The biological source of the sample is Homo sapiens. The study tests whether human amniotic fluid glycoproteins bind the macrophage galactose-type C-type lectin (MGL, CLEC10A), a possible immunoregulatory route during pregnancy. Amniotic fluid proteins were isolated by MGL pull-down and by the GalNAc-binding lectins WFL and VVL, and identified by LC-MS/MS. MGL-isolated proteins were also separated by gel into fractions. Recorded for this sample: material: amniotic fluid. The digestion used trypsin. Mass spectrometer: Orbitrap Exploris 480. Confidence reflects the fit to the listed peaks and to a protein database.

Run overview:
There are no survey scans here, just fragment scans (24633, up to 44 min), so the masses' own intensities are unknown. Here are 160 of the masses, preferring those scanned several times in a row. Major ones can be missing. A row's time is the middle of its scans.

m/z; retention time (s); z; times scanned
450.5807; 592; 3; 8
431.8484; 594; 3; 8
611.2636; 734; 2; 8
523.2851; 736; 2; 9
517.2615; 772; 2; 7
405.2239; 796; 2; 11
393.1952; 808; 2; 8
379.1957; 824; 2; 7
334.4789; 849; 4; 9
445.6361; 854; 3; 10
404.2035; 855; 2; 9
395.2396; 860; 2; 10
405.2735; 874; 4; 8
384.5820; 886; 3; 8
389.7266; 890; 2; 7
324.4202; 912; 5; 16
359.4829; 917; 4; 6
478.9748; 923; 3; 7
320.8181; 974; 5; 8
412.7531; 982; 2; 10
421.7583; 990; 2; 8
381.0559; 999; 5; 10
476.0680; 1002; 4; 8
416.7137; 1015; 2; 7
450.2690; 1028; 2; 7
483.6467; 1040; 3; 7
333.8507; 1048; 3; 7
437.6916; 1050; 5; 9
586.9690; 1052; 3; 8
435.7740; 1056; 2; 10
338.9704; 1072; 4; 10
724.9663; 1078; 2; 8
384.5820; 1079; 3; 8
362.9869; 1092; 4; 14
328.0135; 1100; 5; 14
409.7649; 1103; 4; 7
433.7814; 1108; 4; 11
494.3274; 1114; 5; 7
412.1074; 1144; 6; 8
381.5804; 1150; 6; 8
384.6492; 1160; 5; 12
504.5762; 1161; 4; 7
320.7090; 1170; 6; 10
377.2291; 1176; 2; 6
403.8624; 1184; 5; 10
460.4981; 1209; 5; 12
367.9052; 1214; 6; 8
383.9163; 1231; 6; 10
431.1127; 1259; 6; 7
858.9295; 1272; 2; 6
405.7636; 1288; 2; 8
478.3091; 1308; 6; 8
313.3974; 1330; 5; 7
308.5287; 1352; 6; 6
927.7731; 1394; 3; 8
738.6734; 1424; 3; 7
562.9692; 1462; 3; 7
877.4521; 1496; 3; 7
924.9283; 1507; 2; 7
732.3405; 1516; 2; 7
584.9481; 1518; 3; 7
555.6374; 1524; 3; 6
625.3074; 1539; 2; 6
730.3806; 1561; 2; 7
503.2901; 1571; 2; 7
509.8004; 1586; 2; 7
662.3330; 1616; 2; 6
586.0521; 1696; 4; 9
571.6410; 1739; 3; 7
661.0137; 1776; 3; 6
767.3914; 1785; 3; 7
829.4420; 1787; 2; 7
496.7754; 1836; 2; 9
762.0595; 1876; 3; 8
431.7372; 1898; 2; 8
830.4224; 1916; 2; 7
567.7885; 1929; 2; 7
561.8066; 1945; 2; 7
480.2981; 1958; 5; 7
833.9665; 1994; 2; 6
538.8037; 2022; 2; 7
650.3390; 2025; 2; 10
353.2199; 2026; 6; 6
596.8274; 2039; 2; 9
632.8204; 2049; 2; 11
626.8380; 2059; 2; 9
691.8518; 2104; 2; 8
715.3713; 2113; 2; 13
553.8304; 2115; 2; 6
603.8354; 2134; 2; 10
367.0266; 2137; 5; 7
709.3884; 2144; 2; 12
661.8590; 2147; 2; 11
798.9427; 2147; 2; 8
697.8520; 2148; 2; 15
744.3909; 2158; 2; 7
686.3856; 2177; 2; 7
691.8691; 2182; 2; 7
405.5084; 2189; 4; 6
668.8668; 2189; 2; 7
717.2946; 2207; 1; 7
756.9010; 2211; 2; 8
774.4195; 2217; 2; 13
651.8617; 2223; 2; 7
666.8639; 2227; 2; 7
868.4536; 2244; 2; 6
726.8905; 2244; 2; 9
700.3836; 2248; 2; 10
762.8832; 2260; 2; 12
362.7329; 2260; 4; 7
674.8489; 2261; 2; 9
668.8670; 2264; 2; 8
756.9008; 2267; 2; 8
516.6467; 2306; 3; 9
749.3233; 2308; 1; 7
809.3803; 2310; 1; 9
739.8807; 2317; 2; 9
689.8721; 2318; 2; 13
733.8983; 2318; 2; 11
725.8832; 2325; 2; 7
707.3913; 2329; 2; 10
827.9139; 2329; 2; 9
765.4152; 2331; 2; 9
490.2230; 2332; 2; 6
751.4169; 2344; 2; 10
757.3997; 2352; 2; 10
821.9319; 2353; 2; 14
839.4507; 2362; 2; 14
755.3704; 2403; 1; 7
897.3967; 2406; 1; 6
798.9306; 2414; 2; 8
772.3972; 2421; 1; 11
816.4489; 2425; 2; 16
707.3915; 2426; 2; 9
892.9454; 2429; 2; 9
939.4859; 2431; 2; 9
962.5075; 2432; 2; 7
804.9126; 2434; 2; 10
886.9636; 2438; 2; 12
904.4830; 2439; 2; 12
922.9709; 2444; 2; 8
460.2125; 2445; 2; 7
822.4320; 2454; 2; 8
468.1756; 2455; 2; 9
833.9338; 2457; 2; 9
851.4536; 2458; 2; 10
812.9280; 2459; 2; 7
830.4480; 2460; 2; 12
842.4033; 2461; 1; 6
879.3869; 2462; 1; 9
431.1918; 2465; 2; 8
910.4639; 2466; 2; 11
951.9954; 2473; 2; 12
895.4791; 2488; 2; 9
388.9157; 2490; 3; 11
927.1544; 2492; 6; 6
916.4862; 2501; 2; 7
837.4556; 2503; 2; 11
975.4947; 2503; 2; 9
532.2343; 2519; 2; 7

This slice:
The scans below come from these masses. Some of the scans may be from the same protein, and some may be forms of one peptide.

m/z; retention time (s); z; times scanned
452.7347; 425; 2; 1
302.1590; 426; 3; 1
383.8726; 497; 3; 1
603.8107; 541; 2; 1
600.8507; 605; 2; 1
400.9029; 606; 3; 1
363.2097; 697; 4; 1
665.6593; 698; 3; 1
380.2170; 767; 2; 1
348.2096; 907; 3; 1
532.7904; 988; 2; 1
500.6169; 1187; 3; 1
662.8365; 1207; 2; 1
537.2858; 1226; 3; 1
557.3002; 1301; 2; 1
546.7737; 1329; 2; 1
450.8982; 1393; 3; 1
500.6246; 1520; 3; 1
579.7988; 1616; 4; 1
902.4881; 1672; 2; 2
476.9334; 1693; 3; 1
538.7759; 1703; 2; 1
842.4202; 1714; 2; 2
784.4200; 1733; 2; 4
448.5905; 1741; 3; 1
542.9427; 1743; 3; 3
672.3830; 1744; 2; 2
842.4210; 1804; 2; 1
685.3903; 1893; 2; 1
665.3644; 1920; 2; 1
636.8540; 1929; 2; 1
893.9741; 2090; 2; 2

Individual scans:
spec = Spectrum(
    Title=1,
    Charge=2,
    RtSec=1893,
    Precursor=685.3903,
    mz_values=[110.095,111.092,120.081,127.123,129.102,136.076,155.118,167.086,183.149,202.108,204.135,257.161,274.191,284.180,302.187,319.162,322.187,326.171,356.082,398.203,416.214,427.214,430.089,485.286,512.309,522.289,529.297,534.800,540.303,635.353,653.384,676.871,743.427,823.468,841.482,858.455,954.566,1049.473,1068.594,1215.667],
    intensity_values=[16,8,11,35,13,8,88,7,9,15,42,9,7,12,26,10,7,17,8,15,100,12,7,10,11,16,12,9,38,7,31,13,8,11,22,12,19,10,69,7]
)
Explained peaks:
y2: 204.135
y3: 319.162
y4: 416.214
y5: 529.297
y7: 743.427
y8: 858.455
y10: 1068.594
y10++: 534.800
y11: 1215.667
b1: 155.118
b2: 302.187
b7: 841.482
b8: 954.566
y1-H2O: 129.102
y4-H2O: 398.203
b7-H2O: 823.468
a1: 127.123
a2: 274.191
precursor-NH3++: 676.871
internal PLD: 326.171
internal PLDTL: 540.303
internal PLDTLI: 653.384
immonium F: 120.081
Peptide candidates:
  [+26.0157]-KFPLDTLIPDGK, 90%
Protein: Vascular endothelial growth factor receptor 1 (FLT1, P17948)

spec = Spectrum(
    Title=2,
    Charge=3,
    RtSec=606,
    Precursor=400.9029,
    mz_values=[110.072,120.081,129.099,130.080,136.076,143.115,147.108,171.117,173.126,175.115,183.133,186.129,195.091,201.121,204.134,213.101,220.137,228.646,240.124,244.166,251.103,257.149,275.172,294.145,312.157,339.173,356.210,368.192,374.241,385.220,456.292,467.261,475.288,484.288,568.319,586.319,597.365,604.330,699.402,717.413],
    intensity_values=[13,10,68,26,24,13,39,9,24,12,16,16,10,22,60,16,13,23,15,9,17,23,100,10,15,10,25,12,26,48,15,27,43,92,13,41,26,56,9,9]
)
Explained peaks:
y2: 204.134
y3: 275.172
y4: 374.241
y5: 475.288
y6: 604.330
y7: 717.413
b3: 385.220
b4: 484.288
y6-H2O: 586.319
y7-H2O: 699.402
b2-H2O++: 120.081
b3-NH3: 368.192
b4-NH3: 467.261
a4: 456.292
Peptide candidates:
  KQQVLETVAGK, 99%
Protein: Vascular endothelial growth factor receptor 1 (FLT1, P17948)

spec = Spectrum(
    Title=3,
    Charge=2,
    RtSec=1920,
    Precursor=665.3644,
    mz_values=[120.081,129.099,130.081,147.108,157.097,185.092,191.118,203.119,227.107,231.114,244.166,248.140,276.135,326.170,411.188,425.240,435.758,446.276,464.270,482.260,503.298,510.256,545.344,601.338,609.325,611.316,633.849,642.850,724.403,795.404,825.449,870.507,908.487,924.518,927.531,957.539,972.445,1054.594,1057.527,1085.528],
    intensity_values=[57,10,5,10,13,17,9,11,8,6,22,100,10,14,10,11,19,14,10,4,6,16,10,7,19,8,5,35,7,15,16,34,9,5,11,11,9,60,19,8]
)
Explained peaks: no ion series assigned
Peptide candidates: none found

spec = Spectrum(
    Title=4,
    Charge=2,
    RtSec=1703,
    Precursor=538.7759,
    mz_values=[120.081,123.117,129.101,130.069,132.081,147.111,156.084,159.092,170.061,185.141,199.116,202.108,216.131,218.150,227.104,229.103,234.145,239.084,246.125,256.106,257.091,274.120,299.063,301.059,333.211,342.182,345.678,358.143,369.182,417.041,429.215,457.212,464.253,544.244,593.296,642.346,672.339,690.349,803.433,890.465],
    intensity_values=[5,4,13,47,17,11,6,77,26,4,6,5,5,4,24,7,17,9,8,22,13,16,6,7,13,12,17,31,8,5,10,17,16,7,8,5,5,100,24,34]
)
Explained peaks:
y1: 147.111
y2: 234.145
y3: 333.211
y4: 464.253
y5: 593.296
y6: 690.349
y6++: 345.678
y7: 803.433
y8: 890.465
b2: 274.120
y1-H2O: 129.101
y6-H2O: 672.339
b2-H2O: 256.106
a2: 246.125
internal PE: 227.104
internal PEM: 358.143
internal PEMV: 457.212
internal PEMVS: 544.244
immonium W: 159.092
Peptide candidates:
  WSLPEMVSK, 99%
Protein: Vascular endothelial growth factor receptor 1 (FLT1, P17948)

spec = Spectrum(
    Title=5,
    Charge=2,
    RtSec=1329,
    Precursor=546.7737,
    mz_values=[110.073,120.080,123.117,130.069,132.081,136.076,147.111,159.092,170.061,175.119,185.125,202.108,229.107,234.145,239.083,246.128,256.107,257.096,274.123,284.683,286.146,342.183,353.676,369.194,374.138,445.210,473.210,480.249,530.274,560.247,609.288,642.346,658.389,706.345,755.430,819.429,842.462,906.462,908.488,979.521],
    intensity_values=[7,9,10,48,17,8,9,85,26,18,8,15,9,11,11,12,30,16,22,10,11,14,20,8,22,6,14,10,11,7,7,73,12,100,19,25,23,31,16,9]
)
Relative to scan 4, this peptide measures about 16.00 Da heavier. The peaks in common include scan 4's y1 and y2. Moved by the same mass, divided by the ion's charge: scan 4's y4 to 480.249, y5 to 609.288, y6 to 706.345, y6++ to 353.676, y7 to 819.429.
Explained peaks:
y1: 147.111
y2: 234.145
y4: 480.249
y5: 609.288
y6: 706.345
y6++: 353.676
y7: 819.429
y8: 906.462
y6-CH4SO: 642.346
y7-CH4SO: 755.430
y8-CH4SO: 842.462
b2-H2O: 256.107
b3-H2O: 369.194
internal PEM[+15.9949]: 374.138
internal PEM[+15.9949]V: 473.210
immonium W: 159.092
Peptide candidates:
  WSLPEM[+15.9949]VSK, 99%
Protein: Vascular endothelial growth factor receptor 1 (FLT1, P17948)

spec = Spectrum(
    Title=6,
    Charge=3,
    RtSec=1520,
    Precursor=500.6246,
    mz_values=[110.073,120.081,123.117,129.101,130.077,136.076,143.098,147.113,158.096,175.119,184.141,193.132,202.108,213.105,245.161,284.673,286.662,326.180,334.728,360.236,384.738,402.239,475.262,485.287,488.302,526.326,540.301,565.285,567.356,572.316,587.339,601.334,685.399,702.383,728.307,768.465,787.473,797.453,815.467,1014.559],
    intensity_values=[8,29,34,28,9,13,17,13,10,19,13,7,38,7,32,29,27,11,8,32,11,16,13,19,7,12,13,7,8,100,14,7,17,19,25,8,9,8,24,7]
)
Explained peaks:
y1: 175.119
y3: 360.236
y4: 475.262
y5: 572.316
y5++: 286.662
y6: 685.399
y9: 1014.559
b5: 601.334
b6: 702.383
b7: 815.467
b2-NH3++: 130.077
b7-H2O: 797.453
a7: 787.473
internal PLDTL: 540.301
immonium F: 120.081
Peptide candidates:
  KFPLDTLIPDGKR, 99%
Protein: Vascular endothelial growth factor receptor 1 (FLT1, P17948)

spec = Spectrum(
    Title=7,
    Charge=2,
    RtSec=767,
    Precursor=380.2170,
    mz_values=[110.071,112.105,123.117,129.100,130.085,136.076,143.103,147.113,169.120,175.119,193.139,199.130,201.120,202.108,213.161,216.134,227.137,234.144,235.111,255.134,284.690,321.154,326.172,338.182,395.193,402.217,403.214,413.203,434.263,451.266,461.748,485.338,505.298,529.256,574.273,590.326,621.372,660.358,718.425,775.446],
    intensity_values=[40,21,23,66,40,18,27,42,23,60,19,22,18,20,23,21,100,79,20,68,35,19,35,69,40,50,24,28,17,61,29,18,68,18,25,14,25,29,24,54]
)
Explained peaks:
y1: 147.113
y2: 234.144
y4: 434.263
y5: 505.298
b2: 255.134
b3: 326.172
b4: 413.203
y1-NH3: 130.085
y2-H2O: 216.134
b4-H2O: 395.193
a2: 227.137
Peptide candidates:
  [+26.0157]-VEASISK, 80%
Protein: Complement C4-B (C4B, P0C0L5) (or a close relative), if the peptide is right

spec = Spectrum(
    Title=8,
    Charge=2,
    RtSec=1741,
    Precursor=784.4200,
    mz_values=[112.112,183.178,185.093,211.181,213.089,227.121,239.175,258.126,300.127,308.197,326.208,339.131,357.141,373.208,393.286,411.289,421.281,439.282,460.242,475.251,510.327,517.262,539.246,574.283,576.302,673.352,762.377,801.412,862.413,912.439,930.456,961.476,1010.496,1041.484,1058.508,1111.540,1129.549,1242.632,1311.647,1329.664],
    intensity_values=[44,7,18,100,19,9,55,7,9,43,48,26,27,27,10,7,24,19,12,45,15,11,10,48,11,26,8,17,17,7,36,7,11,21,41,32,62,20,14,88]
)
Explained peaks:
y3: 373.208
y4: 460.242
y5: 517.262
y6: 574.283
y7: 673.352
y8: 801.412
y9: 930.456
y10: 1058.508
y11: 1129.549
y12: 1242.632
y13: 1329.664
b2: 239.175
b3: 326.208
b5: 510.327
y9-H2O: 912.439
y10-NH3: 1041.484
y11-H2O: 1111.540
y13-H2O: 1311.647
b3-H2O: 308.197
b4-H2O: 421.281
a2: 211.181
internal SP: 185.093
Peptide candidates:
  [+26.0157]-VLSLAQEQVGGSPEK, 75%
Protein: Complement C4-B (C4B, P0C0L5) (or a close relative), if the peptide is right

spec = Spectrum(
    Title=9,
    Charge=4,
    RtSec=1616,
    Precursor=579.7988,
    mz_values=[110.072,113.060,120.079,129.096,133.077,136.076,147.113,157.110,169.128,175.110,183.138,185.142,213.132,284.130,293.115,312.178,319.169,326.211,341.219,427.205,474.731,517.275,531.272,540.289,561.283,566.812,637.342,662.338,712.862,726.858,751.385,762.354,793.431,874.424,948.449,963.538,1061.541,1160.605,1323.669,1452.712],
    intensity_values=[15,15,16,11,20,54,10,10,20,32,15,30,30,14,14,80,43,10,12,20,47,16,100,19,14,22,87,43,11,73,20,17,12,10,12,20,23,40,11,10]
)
Explained peaks:
y2: 312.178
y3: 427.205
y4: 540.289
y5: 637.342
y6: 751.385
b8: 948.449
b8++: 474.731
b9: 1061.541
b9++: 531.272
b10: 1160.605
b11: 1323.669
b11++: 662.338
b12: 1452.712
b12++: 726.858
y1-H2O: 157.110
internal YE: 293.115
immonium H: 110.072
immonium Y: 136.076
Peptide candidates:
  [+26.0157]-EGAIHREELVYELNPLDHR, 90%
Protein: Complement C4-B (C4B, P0C0L5) (or a close relative)

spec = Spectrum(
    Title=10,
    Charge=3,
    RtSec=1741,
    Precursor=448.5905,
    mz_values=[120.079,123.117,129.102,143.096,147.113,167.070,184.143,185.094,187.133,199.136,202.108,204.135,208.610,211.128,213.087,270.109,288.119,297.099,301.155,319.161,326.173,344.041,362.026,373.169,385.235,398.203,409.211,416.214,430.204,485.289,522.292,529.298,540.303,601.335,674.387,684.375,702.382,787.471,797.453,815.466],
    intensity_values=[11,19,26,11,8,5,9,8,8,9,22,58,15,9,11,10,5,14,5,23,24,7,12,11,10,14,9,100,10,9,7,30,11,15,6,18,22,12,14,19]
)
Relative to scan 1, this peptide measures about 26.02 Da lighter. Recurring here: that scan's y2, y3, y4 and y5. Shifted by that mass: that scan's b7 to 815.466.
Explained peaks:
y1: 147.113
y2: 204.135
y3: 319.161
y4: 416.214
y4++: 208.610
y5: 529.298
b5: 601.335
b6: 702.382
b7: 815.466
y1-H2O: 129.102
y3-H2O: 301.155
y4-H2O: 398.203
b6-H2O: 684.375
b7-H2O: 797.453
a6: 674.387
a7: 787.471
internal PD: 213.087
internal PDG: 270.109
internal PLD: 326.173
internal PLDTL: 540.303
immonium F: 120.079
Peptide candidates:
  KFPLDTLIPDGK, 99%
Protein: Vascular endothelial growth factor receptor 1 (FLT1, P17948)

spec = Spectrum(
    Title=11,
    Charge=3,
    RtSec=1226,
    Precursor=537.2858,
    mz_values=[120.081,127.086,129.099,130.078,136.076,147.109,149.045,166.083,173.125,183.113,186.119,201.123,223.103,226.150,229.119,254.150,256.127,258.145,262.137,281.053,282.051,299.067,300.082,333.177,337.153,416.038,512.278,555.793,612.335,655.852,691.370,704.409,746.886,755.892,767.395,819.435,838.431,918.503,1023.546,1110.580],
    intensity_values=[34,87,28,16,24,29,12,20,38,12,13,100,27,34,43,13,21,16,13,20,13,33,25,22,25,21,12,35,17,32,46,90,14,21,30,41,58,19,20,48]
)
Explained peaks:
y3: 333.177
y7: 767.395
y8: 838.431
y9: 1023.546
y9++: 512.278
y10: 1110.580
y10++: 555.793
y11++: 612.335
y12++: 655.852
y13++: 691.370
y14++: 755.892
b2: 229.119
y2-H2O: 258.145
y14-H2O++: 746.886
a2: 201.123
immonium F: 120.081
Peptide candidates:
  VEASISK[+57.0215]ASSFLGEK, 90%
Protein: Complement C4-B (C4B, P0C0L5)

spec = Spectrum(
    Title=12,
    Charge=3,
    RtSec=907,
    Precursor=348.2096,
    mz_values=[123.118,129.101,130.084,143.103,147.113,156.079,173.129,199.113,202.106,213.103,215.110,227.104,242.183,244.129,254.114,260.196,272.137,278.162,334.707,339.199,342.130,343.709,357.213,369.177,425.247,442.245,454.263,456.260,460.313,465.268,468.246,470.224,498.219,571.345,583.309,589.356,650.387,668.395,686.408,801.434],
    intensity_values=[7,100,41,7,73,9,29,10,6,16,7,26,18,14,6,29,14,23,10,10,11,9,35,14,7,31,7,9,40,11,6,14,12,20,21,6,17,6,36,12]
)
Explained peaks:
y1: 147.113
y2: 260.196
y4: 460.313
y5: 589.356
y6: 686.408
y6++: 343.709
y7: 801.434
y8++: 465.268
b2: 242.183
b3: 357.213
b4: 454.263
b5: 583.309
y1-H2O: 129.101
y5-H2O: 571.345
y6-H2O: 668.395
y8-H2O++: 456.260
b3-H2O: 339.199
internal PE: 227.104
internal KD: 244.129
internal DPE: 342.130
internal KDPE: 470.224
Peptide candidates:
  LKDPELSLK, 99%
Protein: Vascular endothelial growth factor receptor 1 (FLT1, P17948)

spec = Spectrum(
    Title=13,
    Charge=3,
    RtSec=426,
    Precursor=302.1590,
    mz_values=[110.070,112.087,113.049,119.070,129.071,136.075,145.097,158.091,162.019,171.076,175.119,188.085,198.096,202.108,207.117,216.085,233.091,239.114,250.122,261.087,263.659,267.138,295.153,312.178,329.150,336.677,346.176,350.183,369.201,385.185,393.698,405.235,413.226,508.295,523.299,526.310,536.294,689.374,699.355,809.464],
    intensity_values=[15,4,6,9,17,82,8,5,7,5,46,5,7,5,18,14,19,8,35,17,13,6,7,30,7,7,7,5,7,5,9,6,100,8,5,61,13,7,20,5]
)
Explained peaks:
y1: 175.119
y2: 312.178
y3: 413.226
y3++: 207.117
y4: 526.310
y4++: 263.659
y5: 689.374
y1-NH3: 158.091
y2-NH3: 295.153
y4-H2O: 508.295
y5-NH3++: 336.677
y6-NH3++: 393.698
internal TH: 239.114
immonium H: 110.070
immonium R-NH3: 112.087
immonium Y: 136.075
Peptide candidates:
  TNYLTHR, 99%
Protein: Vascular endothelial growth factor receptor 1 (FLT1, P17948)

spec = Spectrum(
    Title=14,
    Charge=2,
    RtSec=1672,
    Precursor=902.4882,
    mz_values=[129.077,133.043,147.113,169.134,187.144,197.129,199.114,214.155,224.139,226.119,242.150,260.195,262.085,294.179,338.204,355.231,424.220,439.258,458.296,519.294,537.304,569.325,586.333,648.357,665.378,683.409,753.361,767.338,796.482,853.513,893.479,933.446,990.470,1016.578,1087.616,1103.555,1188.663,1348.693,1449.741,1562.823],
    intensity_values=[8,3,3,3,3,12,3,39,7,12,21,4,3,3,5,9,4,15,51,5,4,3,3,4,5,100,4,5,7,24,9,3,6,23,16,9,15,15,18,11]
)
Explained peaks:
y1: 147.113
y2: 260.195
y4: 458.296
y6: 683.409
y8: 853.513
y9: 1016.578
y10: 1087.616
y11: 1188.663
y12: 1348.693
y13: 1449.741
y14: 1562.823
b2: 242.150
b3: 355.231
y5-NH3: 569.325
b2-H2O: 224.139
b3-NH3: 338.204
b4-NH3: 439.258
b8-H2O: 933.446
b9-H2O: 990.470
b10-H2O: 1103.555
a2: 214.155
precursor-H2O++: 893.479
internal PQ: 226.119
internal TC[+57.0215]: 262.085
internal PQPT: 424.220
internal PQPTI: 537.304
immonium C(cam): 133.043
Peptide candidates:
  QILTC[+57.0215]TAYGIPQPTIK, 99%
Protein: Vascular endothelial growth factor receptor 1 (FLT1, P17948)

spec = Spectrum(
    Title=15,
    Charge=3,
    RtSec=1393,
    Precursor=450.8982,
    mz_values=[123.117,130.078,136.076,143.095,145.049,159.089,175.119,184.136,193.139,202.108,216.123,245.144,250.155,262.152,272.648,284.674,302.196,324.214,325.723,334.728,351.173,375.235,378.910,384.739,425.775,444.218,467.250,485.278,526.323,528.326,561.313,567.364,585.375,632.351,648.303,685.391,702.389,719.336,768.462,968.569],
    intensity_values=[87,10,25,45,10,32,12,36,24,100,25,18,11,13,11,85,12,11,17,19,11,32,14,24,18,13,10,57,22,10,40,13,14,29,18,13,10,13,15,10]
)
Explained peaks:
y1: 175.119
y2: 262.152
y3: 375.235
y4: 561.313
y5: 632.351
b6: 648.303
b7: 719.336
y4-NH3++: 272.648
immonium Y: 136.076
Peptide candidates:
  [+26.0157]-KADGSYAAWLSR, 60%
Protein: Complement C4-B (C4B, P0C0L5) (or a close relative), if the peptide is right

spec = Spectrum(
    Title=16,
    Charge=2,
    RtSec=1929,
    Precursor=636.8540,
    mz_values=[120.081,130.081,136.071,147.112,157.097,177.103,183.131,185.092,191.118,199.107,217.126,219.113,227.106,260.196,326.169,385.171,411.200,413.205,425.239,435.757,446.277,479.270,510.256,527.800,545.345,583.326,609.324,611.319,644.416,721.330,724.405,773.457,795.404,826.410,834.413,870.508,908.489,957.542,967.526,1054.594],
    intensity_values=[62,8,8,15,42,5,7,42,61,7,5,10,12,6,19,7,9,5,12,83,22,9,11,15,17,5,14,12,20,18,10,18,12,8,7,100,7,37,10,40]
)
Explained peaks:
y1: 147.112
y2: 260.196
y3: 446.277
y4: 545.345
y5: 644.416
y6: 773.457
y7: 870.508
y7++: 435.757
y8: 957.542
y8++: 479.270
y9: 1054.594
y9++: 527.800
b2: 219.113
a2: 191.118
internal PS-CO: 157.097
internal PS: 185.092
internal PEV: 326.169
internal SPEV: 413.205
internal PEVV: 425.239
internal PSPEV: 510.256
internal PSPEVV: 609.324
internal PEVVW: 611.319
internal PEVVWL: 724.405
immonium F: 120.081
Peptide candidates:
  AFPSPEVVWLK, 99%
Protein: Vascular endothelial growth factor receptor 1 (FLT1, P17948)

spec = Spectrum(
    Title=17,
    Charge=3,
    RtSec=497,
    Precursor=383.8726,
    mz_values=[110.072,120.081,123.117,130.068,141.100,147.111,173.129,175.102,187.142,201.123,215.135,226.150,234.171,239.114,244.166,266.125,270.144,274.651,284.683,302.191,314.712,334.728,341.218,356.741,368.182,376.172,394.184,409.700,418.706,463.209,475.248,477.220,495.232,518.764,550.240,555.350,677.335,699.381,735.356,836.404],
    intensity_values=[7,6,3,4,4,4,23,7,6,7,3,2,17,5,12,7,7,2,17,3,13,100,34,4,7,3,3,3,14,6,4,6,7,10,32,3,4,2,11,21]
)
Explained peaks:
y4: 463.209
y5: 550.240
y6: 735.356
y6++: 368.182
y7: 836.404
y7++: 418.706
y8++: 475.248
y9++: 518.764
b2: 201.123
y7-H2O++: 409.700
a2: 173.129
Peptide candidates:
  LSITK[+57.0215]SAC[+57.0215]GR, 90%
Protein: Vascular endothelial growth factor receptor 1 (FLT1, P17948)

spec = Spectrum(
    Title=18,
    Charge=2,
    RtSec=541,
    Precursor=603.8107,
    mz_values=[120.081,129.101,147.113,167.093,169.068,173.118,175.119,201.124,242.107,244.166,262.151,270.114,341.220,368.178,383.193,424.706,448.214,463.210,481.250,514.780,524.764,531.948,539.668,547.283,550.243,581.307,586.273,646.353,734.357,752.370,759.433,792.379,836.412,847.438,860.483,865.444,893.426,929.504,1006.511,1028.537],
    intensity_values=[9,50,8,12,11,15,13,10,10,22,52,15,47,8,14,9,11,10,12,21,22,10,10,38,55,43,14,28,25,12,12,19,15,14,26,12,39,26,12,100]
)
Against scan 17, this peptide measures about 57.01 Da heavier. The peaks in common include scan 17's b2, y4 and y5. Shifted by that mass: that scan's y6 to 792.379, y7 to 893.426.
Explained peaks:
y1: 175.119
y4: 463.210
y5: 550.243
y6: 792.379
y7: 893.426
y8: 1006.511
b2: 201.124
Peptide candidates:
  LSITK[+114.0317]SAC[+57.0215]GR, 90%
Protein: Vascular endothelial growth factor receptor 1 (FLT1, P17948)

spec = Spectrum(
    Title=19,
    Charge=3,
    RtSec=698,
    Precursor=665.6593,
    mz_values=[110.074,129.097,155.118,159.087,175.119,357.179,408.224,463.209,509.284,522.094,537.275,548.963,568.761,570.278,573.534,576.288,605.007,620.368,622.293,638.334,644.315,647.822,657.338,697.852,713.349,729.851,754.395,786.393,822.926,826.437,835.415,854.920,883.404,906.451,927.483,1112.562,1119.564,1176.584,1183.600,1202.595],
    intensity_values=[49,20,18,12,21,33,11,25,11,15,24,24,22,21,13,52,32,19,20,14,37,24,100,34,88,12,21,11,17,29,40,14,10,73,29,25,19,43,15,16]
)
Explained peaks:
y1: 175.119
y3: 463.209
y4: 576.288
y5: 713.349
y5++: 357.179
y6: 826.437
y7: 927.483
y9: 1112.562
y10: 1183.600
y12++: 729.851
y13++: 786.393
y14++: 854.920
b5: 537.275
b8: 883.404
y11-NH3++: 647.822
y12-CH4SO++: 697.852
y13-CH4SO++: 754.395
y14-CH4SO++: 822.926
a5: 509.284
Peptide candidates:
  GTQHIM[+15.9949]QAGQTLHLQC[+57.0215]R, 99%
Protein: Vascular endothelial growth factor receptor 1 (FLT1, P17948)

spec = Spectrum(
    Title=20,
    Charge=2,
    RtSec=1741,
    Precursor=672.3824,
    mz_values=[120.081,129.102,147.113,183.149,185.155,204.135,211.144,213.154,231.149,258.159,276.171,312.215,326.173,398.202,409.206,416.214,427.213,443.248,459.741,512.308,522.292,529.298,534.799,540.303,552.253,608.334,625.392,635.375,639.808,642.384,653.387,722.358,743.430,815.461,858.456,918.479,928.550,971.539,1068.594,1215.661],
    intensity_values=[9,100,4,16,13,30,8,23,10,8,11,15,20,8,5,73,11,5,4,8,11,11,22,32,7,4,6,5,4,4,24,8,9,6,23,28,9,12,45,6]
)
Same neutral mass as scan 10, at another charge and at about the same time. Shared peaks include that scan's b7, y1, y2, y4 and y5.
Explained peaks:
y1: 147.113
y2: 204.135
y4: 416.214
y5: 529.298
y6: 642.384
y7: 743.430
y8: 858.456
y9: 971.539
y10: 1068.594
y10++: 534.799
y11: 1215.661
y11++: 608.334
b2: 276.171
b7: 815.461
b8: 928.550
y1-H2O: 129.102
y4-H2O: 398.202
b2-H2O: 258.159
internal PL-CO: 183.149
internal PL: 211.144
internal PLD: 326.173
internal LDTL: 443.248
internal PLDTL: 540.303
internal PLDTLI: 653.387
immonium F: 120.081
Peptide candidates:
  KFPLDTLIPDGK, 99%
Protein: Vascular endothelial growth factor receptor 1 (FLT1, P17948)

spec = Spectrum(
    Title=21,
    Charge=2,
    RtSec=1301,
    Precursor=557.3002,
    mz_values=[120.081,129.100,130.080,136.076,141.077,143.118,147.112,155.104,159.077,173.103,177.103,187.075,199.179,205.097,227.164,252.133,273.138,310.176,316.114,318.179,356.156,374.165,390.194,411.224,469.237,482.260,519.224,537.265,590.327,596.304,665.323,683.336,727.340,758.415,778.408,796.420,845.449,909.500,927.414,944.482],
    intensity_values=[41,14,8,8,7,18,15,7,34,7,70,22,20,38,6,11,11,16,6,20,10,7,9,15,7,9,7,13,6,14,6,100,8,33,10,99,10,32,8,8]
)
Explained peaks:
y1: 147.112
y2: 310.176
y3: 411.224
y4: 482.260
y5: 596.304
y6: 683.336
y7: 796.420
y8: 909.500
b2: 205.097
b3: 318.179
y6-H2O: 665.323
y7-H2O: 778.408
a2: 177.103
internal SNAT: 374.165
immonium F: 120.081
immonium Y: 136.076
Peptide candidates:
  GFIISNATYK, 99%
Protein: Vascular endothelial growth factor receptor 1 (FLT1, P17948)

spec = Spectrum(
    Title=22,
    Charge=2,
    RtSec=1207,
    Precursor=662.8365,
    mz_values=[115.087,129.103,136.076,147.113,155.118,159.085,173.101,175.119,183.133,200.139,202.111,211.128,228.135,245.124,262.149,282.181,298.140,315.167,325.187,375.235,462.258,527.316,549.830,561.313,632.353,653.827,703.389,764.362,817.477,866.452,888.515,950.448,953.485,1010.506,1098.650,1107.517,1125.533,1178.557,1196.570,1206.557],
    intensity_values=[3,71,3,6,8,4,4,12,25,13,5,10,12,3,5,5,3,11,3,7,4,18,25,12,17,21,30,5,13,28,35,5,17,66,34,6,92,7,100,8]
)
Explained peaks:
y1: 175.119
y2: 262.149
y3: 375.235
y4: 561.313
y5: 632.353
y6: 703.389
y7: 866.452
y8: 953.485
y9: 1010.506
y10: 1125.533
y11: 1196.570
b2: 200.139
b3: 315.167
b8: 764.362
y2-NH3: 245.124
y10-H2O: 1107.517
y11-H2O: 1178.557
b3-NH3: 298.140
precursor-H2O++: 653.827
immonium Y: 136.076
Peptide candidates:
  KADGSYAAWLSR, 99%
Protein: Complement C4-B (C4B, P0C0L5) (or a close relative)

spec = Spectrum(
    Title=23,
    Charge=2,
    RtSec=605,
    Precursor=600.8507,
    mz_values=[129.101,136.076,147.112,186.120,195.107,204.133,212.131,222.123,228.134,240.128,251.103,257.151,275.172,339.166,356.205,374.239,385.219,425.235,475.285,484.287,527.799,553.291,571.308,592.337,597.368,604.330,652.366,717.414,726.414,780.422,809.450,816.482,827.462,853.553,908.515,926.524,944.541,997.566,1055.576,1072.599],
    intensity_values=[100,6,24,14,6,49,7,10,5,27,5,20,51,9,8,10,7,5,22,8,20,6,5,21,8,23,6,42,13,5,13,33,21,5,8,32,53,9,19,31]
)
Same neutral mass as scan 2, at another charge and at about the same time. The peaks in common include scan 2's b3, b4, y2, y3, y4, y5, y6 and y7.
Explained peaks:
y1: 147.112
y2: 204.133
y3: 275.172
y4: 374.239
y5: 475.285
y6: 604.330
y7: 717.414
y8: 816.482
y9: 944.541
y10: 1072.599
b3: 385.219
b4: 484.287
b5: 597.368
b6: 726.414
b7: 827.462
b8: 926.524
b9: 997.566
b10++: 527.799
y1-H2O: 129.101
y10-NH3: 1055.576
b7-H2O: 809.450
b8-H2O: 908.515
precursor-NH3++: 592.337
internal QV: 228.134
Peptide candidates:
  KQQVLETVAGK, 99%
Protein: Vascular endothelial growth factor receptor 1 (FLT1, P17948)

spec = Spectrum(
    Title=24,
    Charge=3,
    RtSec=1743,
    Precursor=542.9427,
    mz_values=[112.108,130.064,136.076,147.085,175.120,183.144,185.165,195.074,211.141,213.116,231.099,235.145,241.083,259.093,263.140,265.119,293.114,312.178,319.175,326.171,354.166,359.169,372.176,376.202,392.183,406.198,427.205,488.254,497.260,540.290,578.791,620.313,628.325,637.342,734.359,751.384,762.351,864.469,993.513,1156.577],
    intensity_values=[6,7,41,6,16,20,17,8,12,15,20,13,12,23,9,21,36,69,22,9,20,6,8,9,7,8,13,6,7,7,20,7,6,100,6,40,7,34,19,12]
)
Compared with scan 9, the neutral mass is about 689.36 Da lighter. Recurring here: that scan's y2, y3, y4, y5 and y6. Shifted by that mass: that scan's b8 to 259.093 (b2 here), b9 to 372.176 (b3 here).
Explained peaks:
y1: 175.120
y2: 312.178
y3: 427.205
y4: 540.290
y5: 637.342
y5++: 319.175
y6: 751.384
y7: 864.469
y8: 993.513
y8++: 497.260
y9: 1156.577
y9++: 578.791
y10++: 628.325
b2: 259.093
b3: 372.176
y5-NH3: 620.313
y6-NH3: 734.359
y8-H2O++: 488.254
b2-H2O: 241.083
b3-H2O: 354.166
a2: 231.099
internal VY-CO: 235.145
internal VY: 263.140
internal YE-CO: 265.119
internal YE: 293.114
internal PLD: 326.171
internal VYE: 392.183
internal YEL: 406.198
immonium Y: 136.076
Peptide candidates:
  EELVYELNPLDHR, 99%
Protein: Complement C4-B (C4B, P0C0L5) (or a close relative)

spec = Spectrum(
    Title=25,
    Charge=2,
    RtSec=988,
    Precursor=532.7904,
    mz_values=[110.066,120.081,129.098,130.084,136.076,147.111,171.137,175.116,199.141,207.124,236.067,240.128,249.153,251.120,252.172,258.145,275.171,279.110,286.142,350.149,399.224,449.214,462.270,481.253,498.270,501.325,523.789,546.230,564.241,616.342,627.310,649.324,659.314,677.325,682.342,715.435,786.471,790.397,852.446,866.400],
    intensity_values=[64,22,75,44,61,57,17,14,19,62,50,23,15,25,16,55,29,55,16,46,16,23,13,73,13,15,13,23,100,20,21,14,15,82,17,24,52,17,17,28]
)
Explained peaks:
y1: 147.111
y2: 275.171
y6: 715.435
y7: 786.471
y8++: 462.270
b2: 279.110
b3: 350.149
b4: 449.214
b5: 564.241
b6: 677.325
y1-NH3: 130.084
y2-NH3: 258.145
b5-H2O: 546.230
b6-H2O: 659.314
precursor-H2O++: 523.789
internal AVD: 286.142
internal AVDL: 399.224
Peptide candidates:
  [+26.0157]-DHAVDLIQK, 90%
Protein: Complement C4-B (C4B, P0C0L5) (or a close relative)

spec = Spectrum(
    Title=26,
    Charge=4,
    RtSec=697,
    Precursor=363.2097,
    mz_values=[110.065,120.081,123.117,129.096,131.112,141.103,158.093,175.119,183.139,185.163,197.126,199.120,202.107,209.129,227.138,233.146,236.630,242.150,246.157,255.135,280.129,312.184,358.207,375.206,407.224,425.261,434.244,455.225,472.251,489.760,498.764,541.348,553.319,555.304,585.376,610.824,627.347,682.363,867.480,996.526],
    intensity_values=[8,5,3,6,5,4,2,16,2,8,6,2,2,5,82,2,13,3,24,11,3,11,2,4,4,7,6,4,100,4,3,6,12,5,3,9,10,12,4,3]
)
Explained peaks:
y1: 175.119
y3: 425.261
y5: 553.319
y6: 682.363
y7: 867.480
y7++: 434.244
y8: 996.526
y8++: 498.764
y9++: 555.304
y1-NH3: 158.093
y8-H2O++: 489.760
y10-NH3++: 610.824
a2: 185.163
internal GAI: 242.150
Peptide candidates:
  VLQIEK[+57.0215]EGAIHR, 75%
Protein: Complement C4-B (C4B, P0C0L5) (or a close relative), if the peptide is right

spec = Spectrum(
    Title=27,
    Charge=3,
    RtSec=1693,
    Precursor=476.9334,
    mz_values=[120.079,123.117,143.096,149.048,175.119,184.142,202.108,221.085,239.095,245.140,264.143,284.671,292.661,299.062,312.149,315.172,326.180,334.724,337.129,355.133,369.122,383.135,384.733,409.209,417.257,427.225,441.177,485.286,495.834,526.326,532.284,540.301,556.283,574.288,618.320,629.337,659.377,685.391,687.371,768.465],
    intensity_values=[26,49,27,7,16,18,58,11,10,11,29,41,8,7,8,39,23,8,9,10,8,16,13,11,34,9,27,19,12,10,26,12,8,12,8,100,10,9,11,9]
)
Explained peaks:
y1: 175.119
y3: 417.257
y4: 532.284
y5: 629.337
y5++: 315.172
b5: 574.288
b6: 687.371
a6: 659.377
internal PLDTL: 540.301
immonium F: 120.079
Peptide candidates:
  FPLDTLIPDGK[+57.0215]R, 75%
Protein: Vascular endothelial growth factor receptor 1 (FLT1, P17948), if the peptide is right

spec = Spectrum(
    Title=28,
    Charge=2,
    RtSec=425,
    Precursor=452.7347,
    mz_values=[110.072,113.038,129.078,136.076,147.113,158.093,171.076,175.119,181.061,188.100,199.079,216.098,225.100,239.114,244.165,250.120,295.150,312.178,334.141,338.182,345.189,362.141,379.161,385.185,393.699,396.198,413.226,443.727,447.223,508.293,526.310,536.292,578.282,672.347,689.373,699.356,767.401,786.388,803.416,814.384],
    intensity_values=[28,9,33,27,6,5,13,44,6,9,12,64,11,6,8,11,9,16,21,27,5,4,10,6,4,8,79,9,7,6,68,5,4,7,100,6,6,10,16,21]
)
The same neutral mass as scan 13, at another charge and at about the same time. Shared peaks include scan 13's y1, y2, y3, y4 and y5.
Explained peaks:
y1: 175.119
y2: 312.178
y3: 413.226
y4: 526.310
y5: 689.373
y5++: 345.189
y6: 803.416
b2: 216.098
b3: 379.161
y1-NH3: 158.093
y2-NH3: 295.150
y3-NH3: 396.198
y5-NH3: 672.347
y6-NH3: 786.388
y6-NH3++: 393.699
a2: 188.100
precursor-H2O++: 443.727
internal TH: 239.114
immonium H: 110.072
immonium Y: 136.076
Peptide candidates:
  TNYLTHR, 99%
Protein: Vascular endothelial growth factor receptor 1 (FLT1, P17948)

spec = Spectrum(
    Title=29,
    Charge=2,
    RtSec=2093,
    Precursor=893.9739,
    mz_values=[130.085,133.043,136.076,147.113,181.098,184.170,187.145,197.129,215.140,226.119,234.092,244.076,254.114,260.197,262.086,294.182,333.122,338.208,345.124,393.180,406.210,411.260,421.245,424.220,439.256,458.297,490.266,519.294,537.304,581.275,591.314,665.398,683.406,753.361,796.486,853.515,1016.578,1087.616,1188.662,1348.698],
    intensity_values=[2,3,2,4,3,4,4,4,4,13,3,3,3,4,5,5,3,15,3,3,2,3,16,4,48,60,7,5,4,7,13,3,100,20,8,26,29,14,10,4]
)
Relative to scan 14, the neutral mass is about 17.03 Da lighter. Shared peaks include scan 14's y2, y4, y6, y8, y9, y10, y11 and y12. Moved by the same mass: that scan's b3 to 338.208.
Explained peaks:
y1: 147.113
y2: 260.197
y4: 458.297
y6: 683.406
y7: 796.486
y8: 853.515
y9: 1016.578
y10: 1087.616
y11: 1188.662
y12: 1348.698
b3: 338.208
b4: 439.256
y1-NH3: 130.085
y6-H2O: 665.398
b4-H2O: 421.245
b5-H2O: 581.275
b7-H2O: 753.361
a2: 197.129
a4: 411.260
internal LT-CO: 187.145
internal LT: 215.140
internal PQ: 226.119
internal TC[+57.0215]-CO: 234.092
internal TC[+57.0215]-H2O: 244.076
internal TC[+57.0215]: 262.086
internal C[+57.0215]TA: 333.122
internal TAYG: 393.180
internal PQPT: 424.220
internal PQPTI: 537.304
immonium C(cam): 133.043
immonium Y: 136.076
Peptide candidates:
  [-17.0265]-QILTC[+57.0215]TAYGIPQPTIK, 99%
Protein: Vascular endothelial growth factor receptor 1 (FLT1, P17948)

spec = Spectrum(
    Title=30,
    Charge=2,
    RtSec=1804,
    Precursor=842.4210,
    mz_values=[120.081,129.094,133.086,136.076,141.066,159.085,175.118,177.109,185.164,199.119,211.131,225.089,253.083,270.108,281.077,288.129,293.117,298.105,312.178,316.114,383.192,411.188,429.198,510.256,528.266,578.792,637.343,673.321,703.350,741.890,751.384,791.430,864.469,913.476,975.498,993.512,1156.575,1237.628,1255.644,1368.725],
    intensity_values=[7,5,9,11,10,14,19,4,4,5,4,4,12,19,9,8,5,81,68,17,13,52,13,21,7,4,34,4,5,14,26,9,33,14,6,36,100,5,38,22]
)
Explained peaks:
y1: 175.118
y2: 312.178
y5: 637.343
y6: 751.384
y7: 864.469
y8: 993.512
y9: 1156.575
y9++: 578.792
y10: 1255.644
y11: 1368.725
b2: 316.114
b3: 429.198
b4: 528.266
y8-H2O: 975.498
y10-H2O: 1237.628
b2-H2O: 298.105
b3-H2O: 411.188
b4-H2O: 510.256
b5-H2O: 673.321
immonium Y: 136.076
Peptide candidates:
  EE[+57.0215]LVYELNPLDHR, 45%
  E[+57.0215]ELVYELNPLDHR, 30%
Protein: Complement C4-B (C4B, P0C0L5) (or a close relative), if the peptide is right

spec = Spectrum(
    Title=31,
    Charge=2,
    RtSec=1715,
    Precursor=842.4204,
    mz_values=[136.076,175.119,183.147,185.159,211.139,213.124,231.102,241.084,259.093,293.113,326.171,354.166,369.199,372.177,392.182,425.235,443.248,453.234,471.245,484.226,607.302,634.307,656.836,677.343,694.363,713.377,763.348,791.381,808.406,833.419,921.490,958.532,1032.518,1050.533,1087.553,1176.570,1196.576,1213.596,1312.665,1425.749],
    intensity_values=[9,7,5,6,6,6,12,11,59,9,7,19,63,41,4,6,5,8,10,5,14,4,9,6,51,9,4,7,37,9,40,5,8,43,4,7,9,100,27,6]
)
Relative to scan 24, the neutral mass is about 57.02 Da heavier. The peaks in common include that scan's b2, b3 and y1. Moved by the same mass: scan 24's y2 to 369.199, y3 to 484.226, y5 to 694.363, y6 to 808.406, y7 to 921.490.
Explained peaks:
y1: 175.119
y2: 369.199
y3: 484.226
y5: 694.363
y6: 808.406
y7: 921.490
y8: 1050.533
y9: 1213.596
y9++: 607.302
y10: 1312.665
y10++: 656.836
y11: 1425.749
y11++: 713.377
b2: 259.093
b3: 372.177
b4: 471.245
b5: 634.307
b6: 763.348
y5-NH3: 677.343
y6-NH3: 791.381
y8-H2O: 1032.518
y9-NH3: 1196.576
b2-H2O: 241.084
b3-H2O: 354.166
b4-H2O: 453.234
a4: 443.248
precursor-H2O++: 833.419
internal YE: 293.113
internal PLD: 326.171
internal VYE: 392.182
immonium Y: 136.076
Peptide candidates:
  EELVYELNPLDH[+57.0215]R, 75%
Protein: Complement C4-B (C4B, P0C0L5) (or a close relative), if the peptide is right

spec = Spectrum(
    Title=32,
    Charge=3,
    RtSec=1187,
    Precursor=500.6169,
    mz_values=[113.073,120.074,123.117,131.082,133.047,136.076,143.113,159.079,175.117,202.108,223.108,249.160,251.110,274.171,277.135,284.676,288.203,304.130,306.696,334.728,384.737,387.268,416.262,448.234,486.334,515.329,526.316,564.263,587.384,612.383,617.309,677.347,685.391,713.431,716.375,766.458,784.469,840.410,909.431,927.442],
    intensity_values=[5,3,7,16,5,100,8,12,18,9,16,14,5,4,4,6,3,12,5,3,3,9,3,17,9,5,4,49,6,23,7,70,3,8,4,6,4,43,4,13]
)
Explained peaks:
y1: 175.117
y2: 288.203
y3: 416.262
y4: 515.329
y5: 612.383
y5++: 306.696
y6: 713.431
y7: 784.469
b1: 159.079
b5: 617.309
b6: 716.375
y7-H2O: 766.458
a1: 131.082
Peptide candidates:
  [+57.0215]-TKGLC[+57.0215]VATPVQLR, 70%
  TK[+57.0215]GLC[+57.0215]VATPVQLR, 20%
Protein: Complement C4-B (C4B, P0C0L5) (or a close relative)

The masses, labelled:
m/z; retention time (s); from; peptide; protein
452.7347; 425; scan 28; TNYLTHR; FLT1
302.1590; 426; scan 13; TNYLTHR; FLT1
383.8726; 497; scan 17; LSITK[+57.0215]SAC[+57.0215]GR; FLT1
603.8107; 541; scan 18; LSITK[+114.0317]SAC[+57.0215]GR; FLT1
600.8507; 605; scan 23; KQQVLETVAGK; FLT1
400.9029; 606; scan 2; KQQVLETVAGK; FLT1
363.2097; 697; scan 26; VLQIEK[+57.0215]EGAIHR (uncertain); C4B (or a close relative), if the peptide is right
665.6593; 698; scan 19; GTQHIM[+15.9949]QAGQTLHLQC[+57.0215]R; FLT1
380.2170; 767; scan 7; [+26.0157]-VEASISK (uncertain); C4B (or a close relative), if the peptide is right
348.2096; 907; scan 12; LKDPELSLK; FLT1
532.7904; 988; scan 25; [+26.0157]-DHAVDLIQK; C4B (or a close relative)
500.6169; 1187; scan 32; [+57.0215]-TKGLC[+57.0215]VATPVQLR (site uncertain); C4B (or a close relative)
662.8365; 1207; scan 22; KADGSYAAWLSR; C4B (or a close relative)
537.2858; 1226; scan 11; VEASISK[+57.0215]ASSFLGEK; C4B
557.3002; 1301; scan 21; GFIISNATYK; FLT1
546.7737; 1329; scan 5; WSLPEM[+15.9949]VSK; FLT1
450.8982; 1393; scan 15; [+26.0157]-KADGSYAAWLSR (uncertain); C4B (or a close relative), if the peptide is right
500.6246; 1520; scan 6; KFPLDTLIPDGKR; FLT1
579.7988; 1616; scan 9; [+26.0157]-EGAIHREELVYELNPLDHR; C4B (or a close relative)
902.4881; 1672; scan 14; QILTC[+57.0215]TAYGIPQPTIK; FLT1
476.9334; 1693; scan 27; FPLDTLIPDGK[+57.0215]R (uncertain); FLT1, if the peptide is right
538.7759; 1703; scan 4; WSLPEMVSK; FLT1
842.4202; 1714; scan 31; EELVYELNPLDH[+57.0215]R (uncertain); C4B (or a close relative), if the peptide is right
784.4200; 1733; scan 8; [+26.0157]-VLSLAQEQVGGSPEK (uncertain); C4B (or a close relative), if the peptide is right
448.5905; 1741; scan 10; KFPLDTLIPDGK; FLT1
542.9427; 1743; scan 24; EELVYELNPLDHR; C4B (or a close relative)
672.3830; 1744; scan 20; KFPLDTLIPDGK; FLT1
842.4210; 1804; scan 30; EE[+57.0215]LVYELNPLDHR (only a guess); C4B (or a close relative), if the peptide is right
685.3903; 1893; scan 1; [+26.0157]-KFPLDTLIPDGK; FLT1
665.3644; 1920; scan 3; not assigned; -
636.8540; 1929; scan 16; AFPSPEVVWLK; FLT1
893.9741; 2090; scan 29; [-17.0265]-QILTC[+57.0215]TAYGIPQPTIK; FLT1

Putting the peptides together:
- Scans 1, 2, 4, 5, 6, 10, 12, 13, 14, 16, 17, 18, 19, 20, 21, 23, 28 and 29: 11 peptides of Vascular endothelial growth factor receptor 1 (FLT1, P17948). These scans cover residues 29-54, 61-69, 74-83, 171-183, 191-200, 218-224, 340-350, 361-371 and 450-465 of its 1338 residues. Scan 27 may belong here too.
- Scans 9, 11, 22, 24, 25 and 32: 6 peptides of Complement C4-B (C4B, P0C0L5). These scans cover residues 816-828, 936-954, 1043-1051, 1061-1072 and 1168-1182 of its 1744 residues. 5 of the peptides could also come from a close relative. Scans 7, 8, 15, 26, 30 and 31 may belong here too.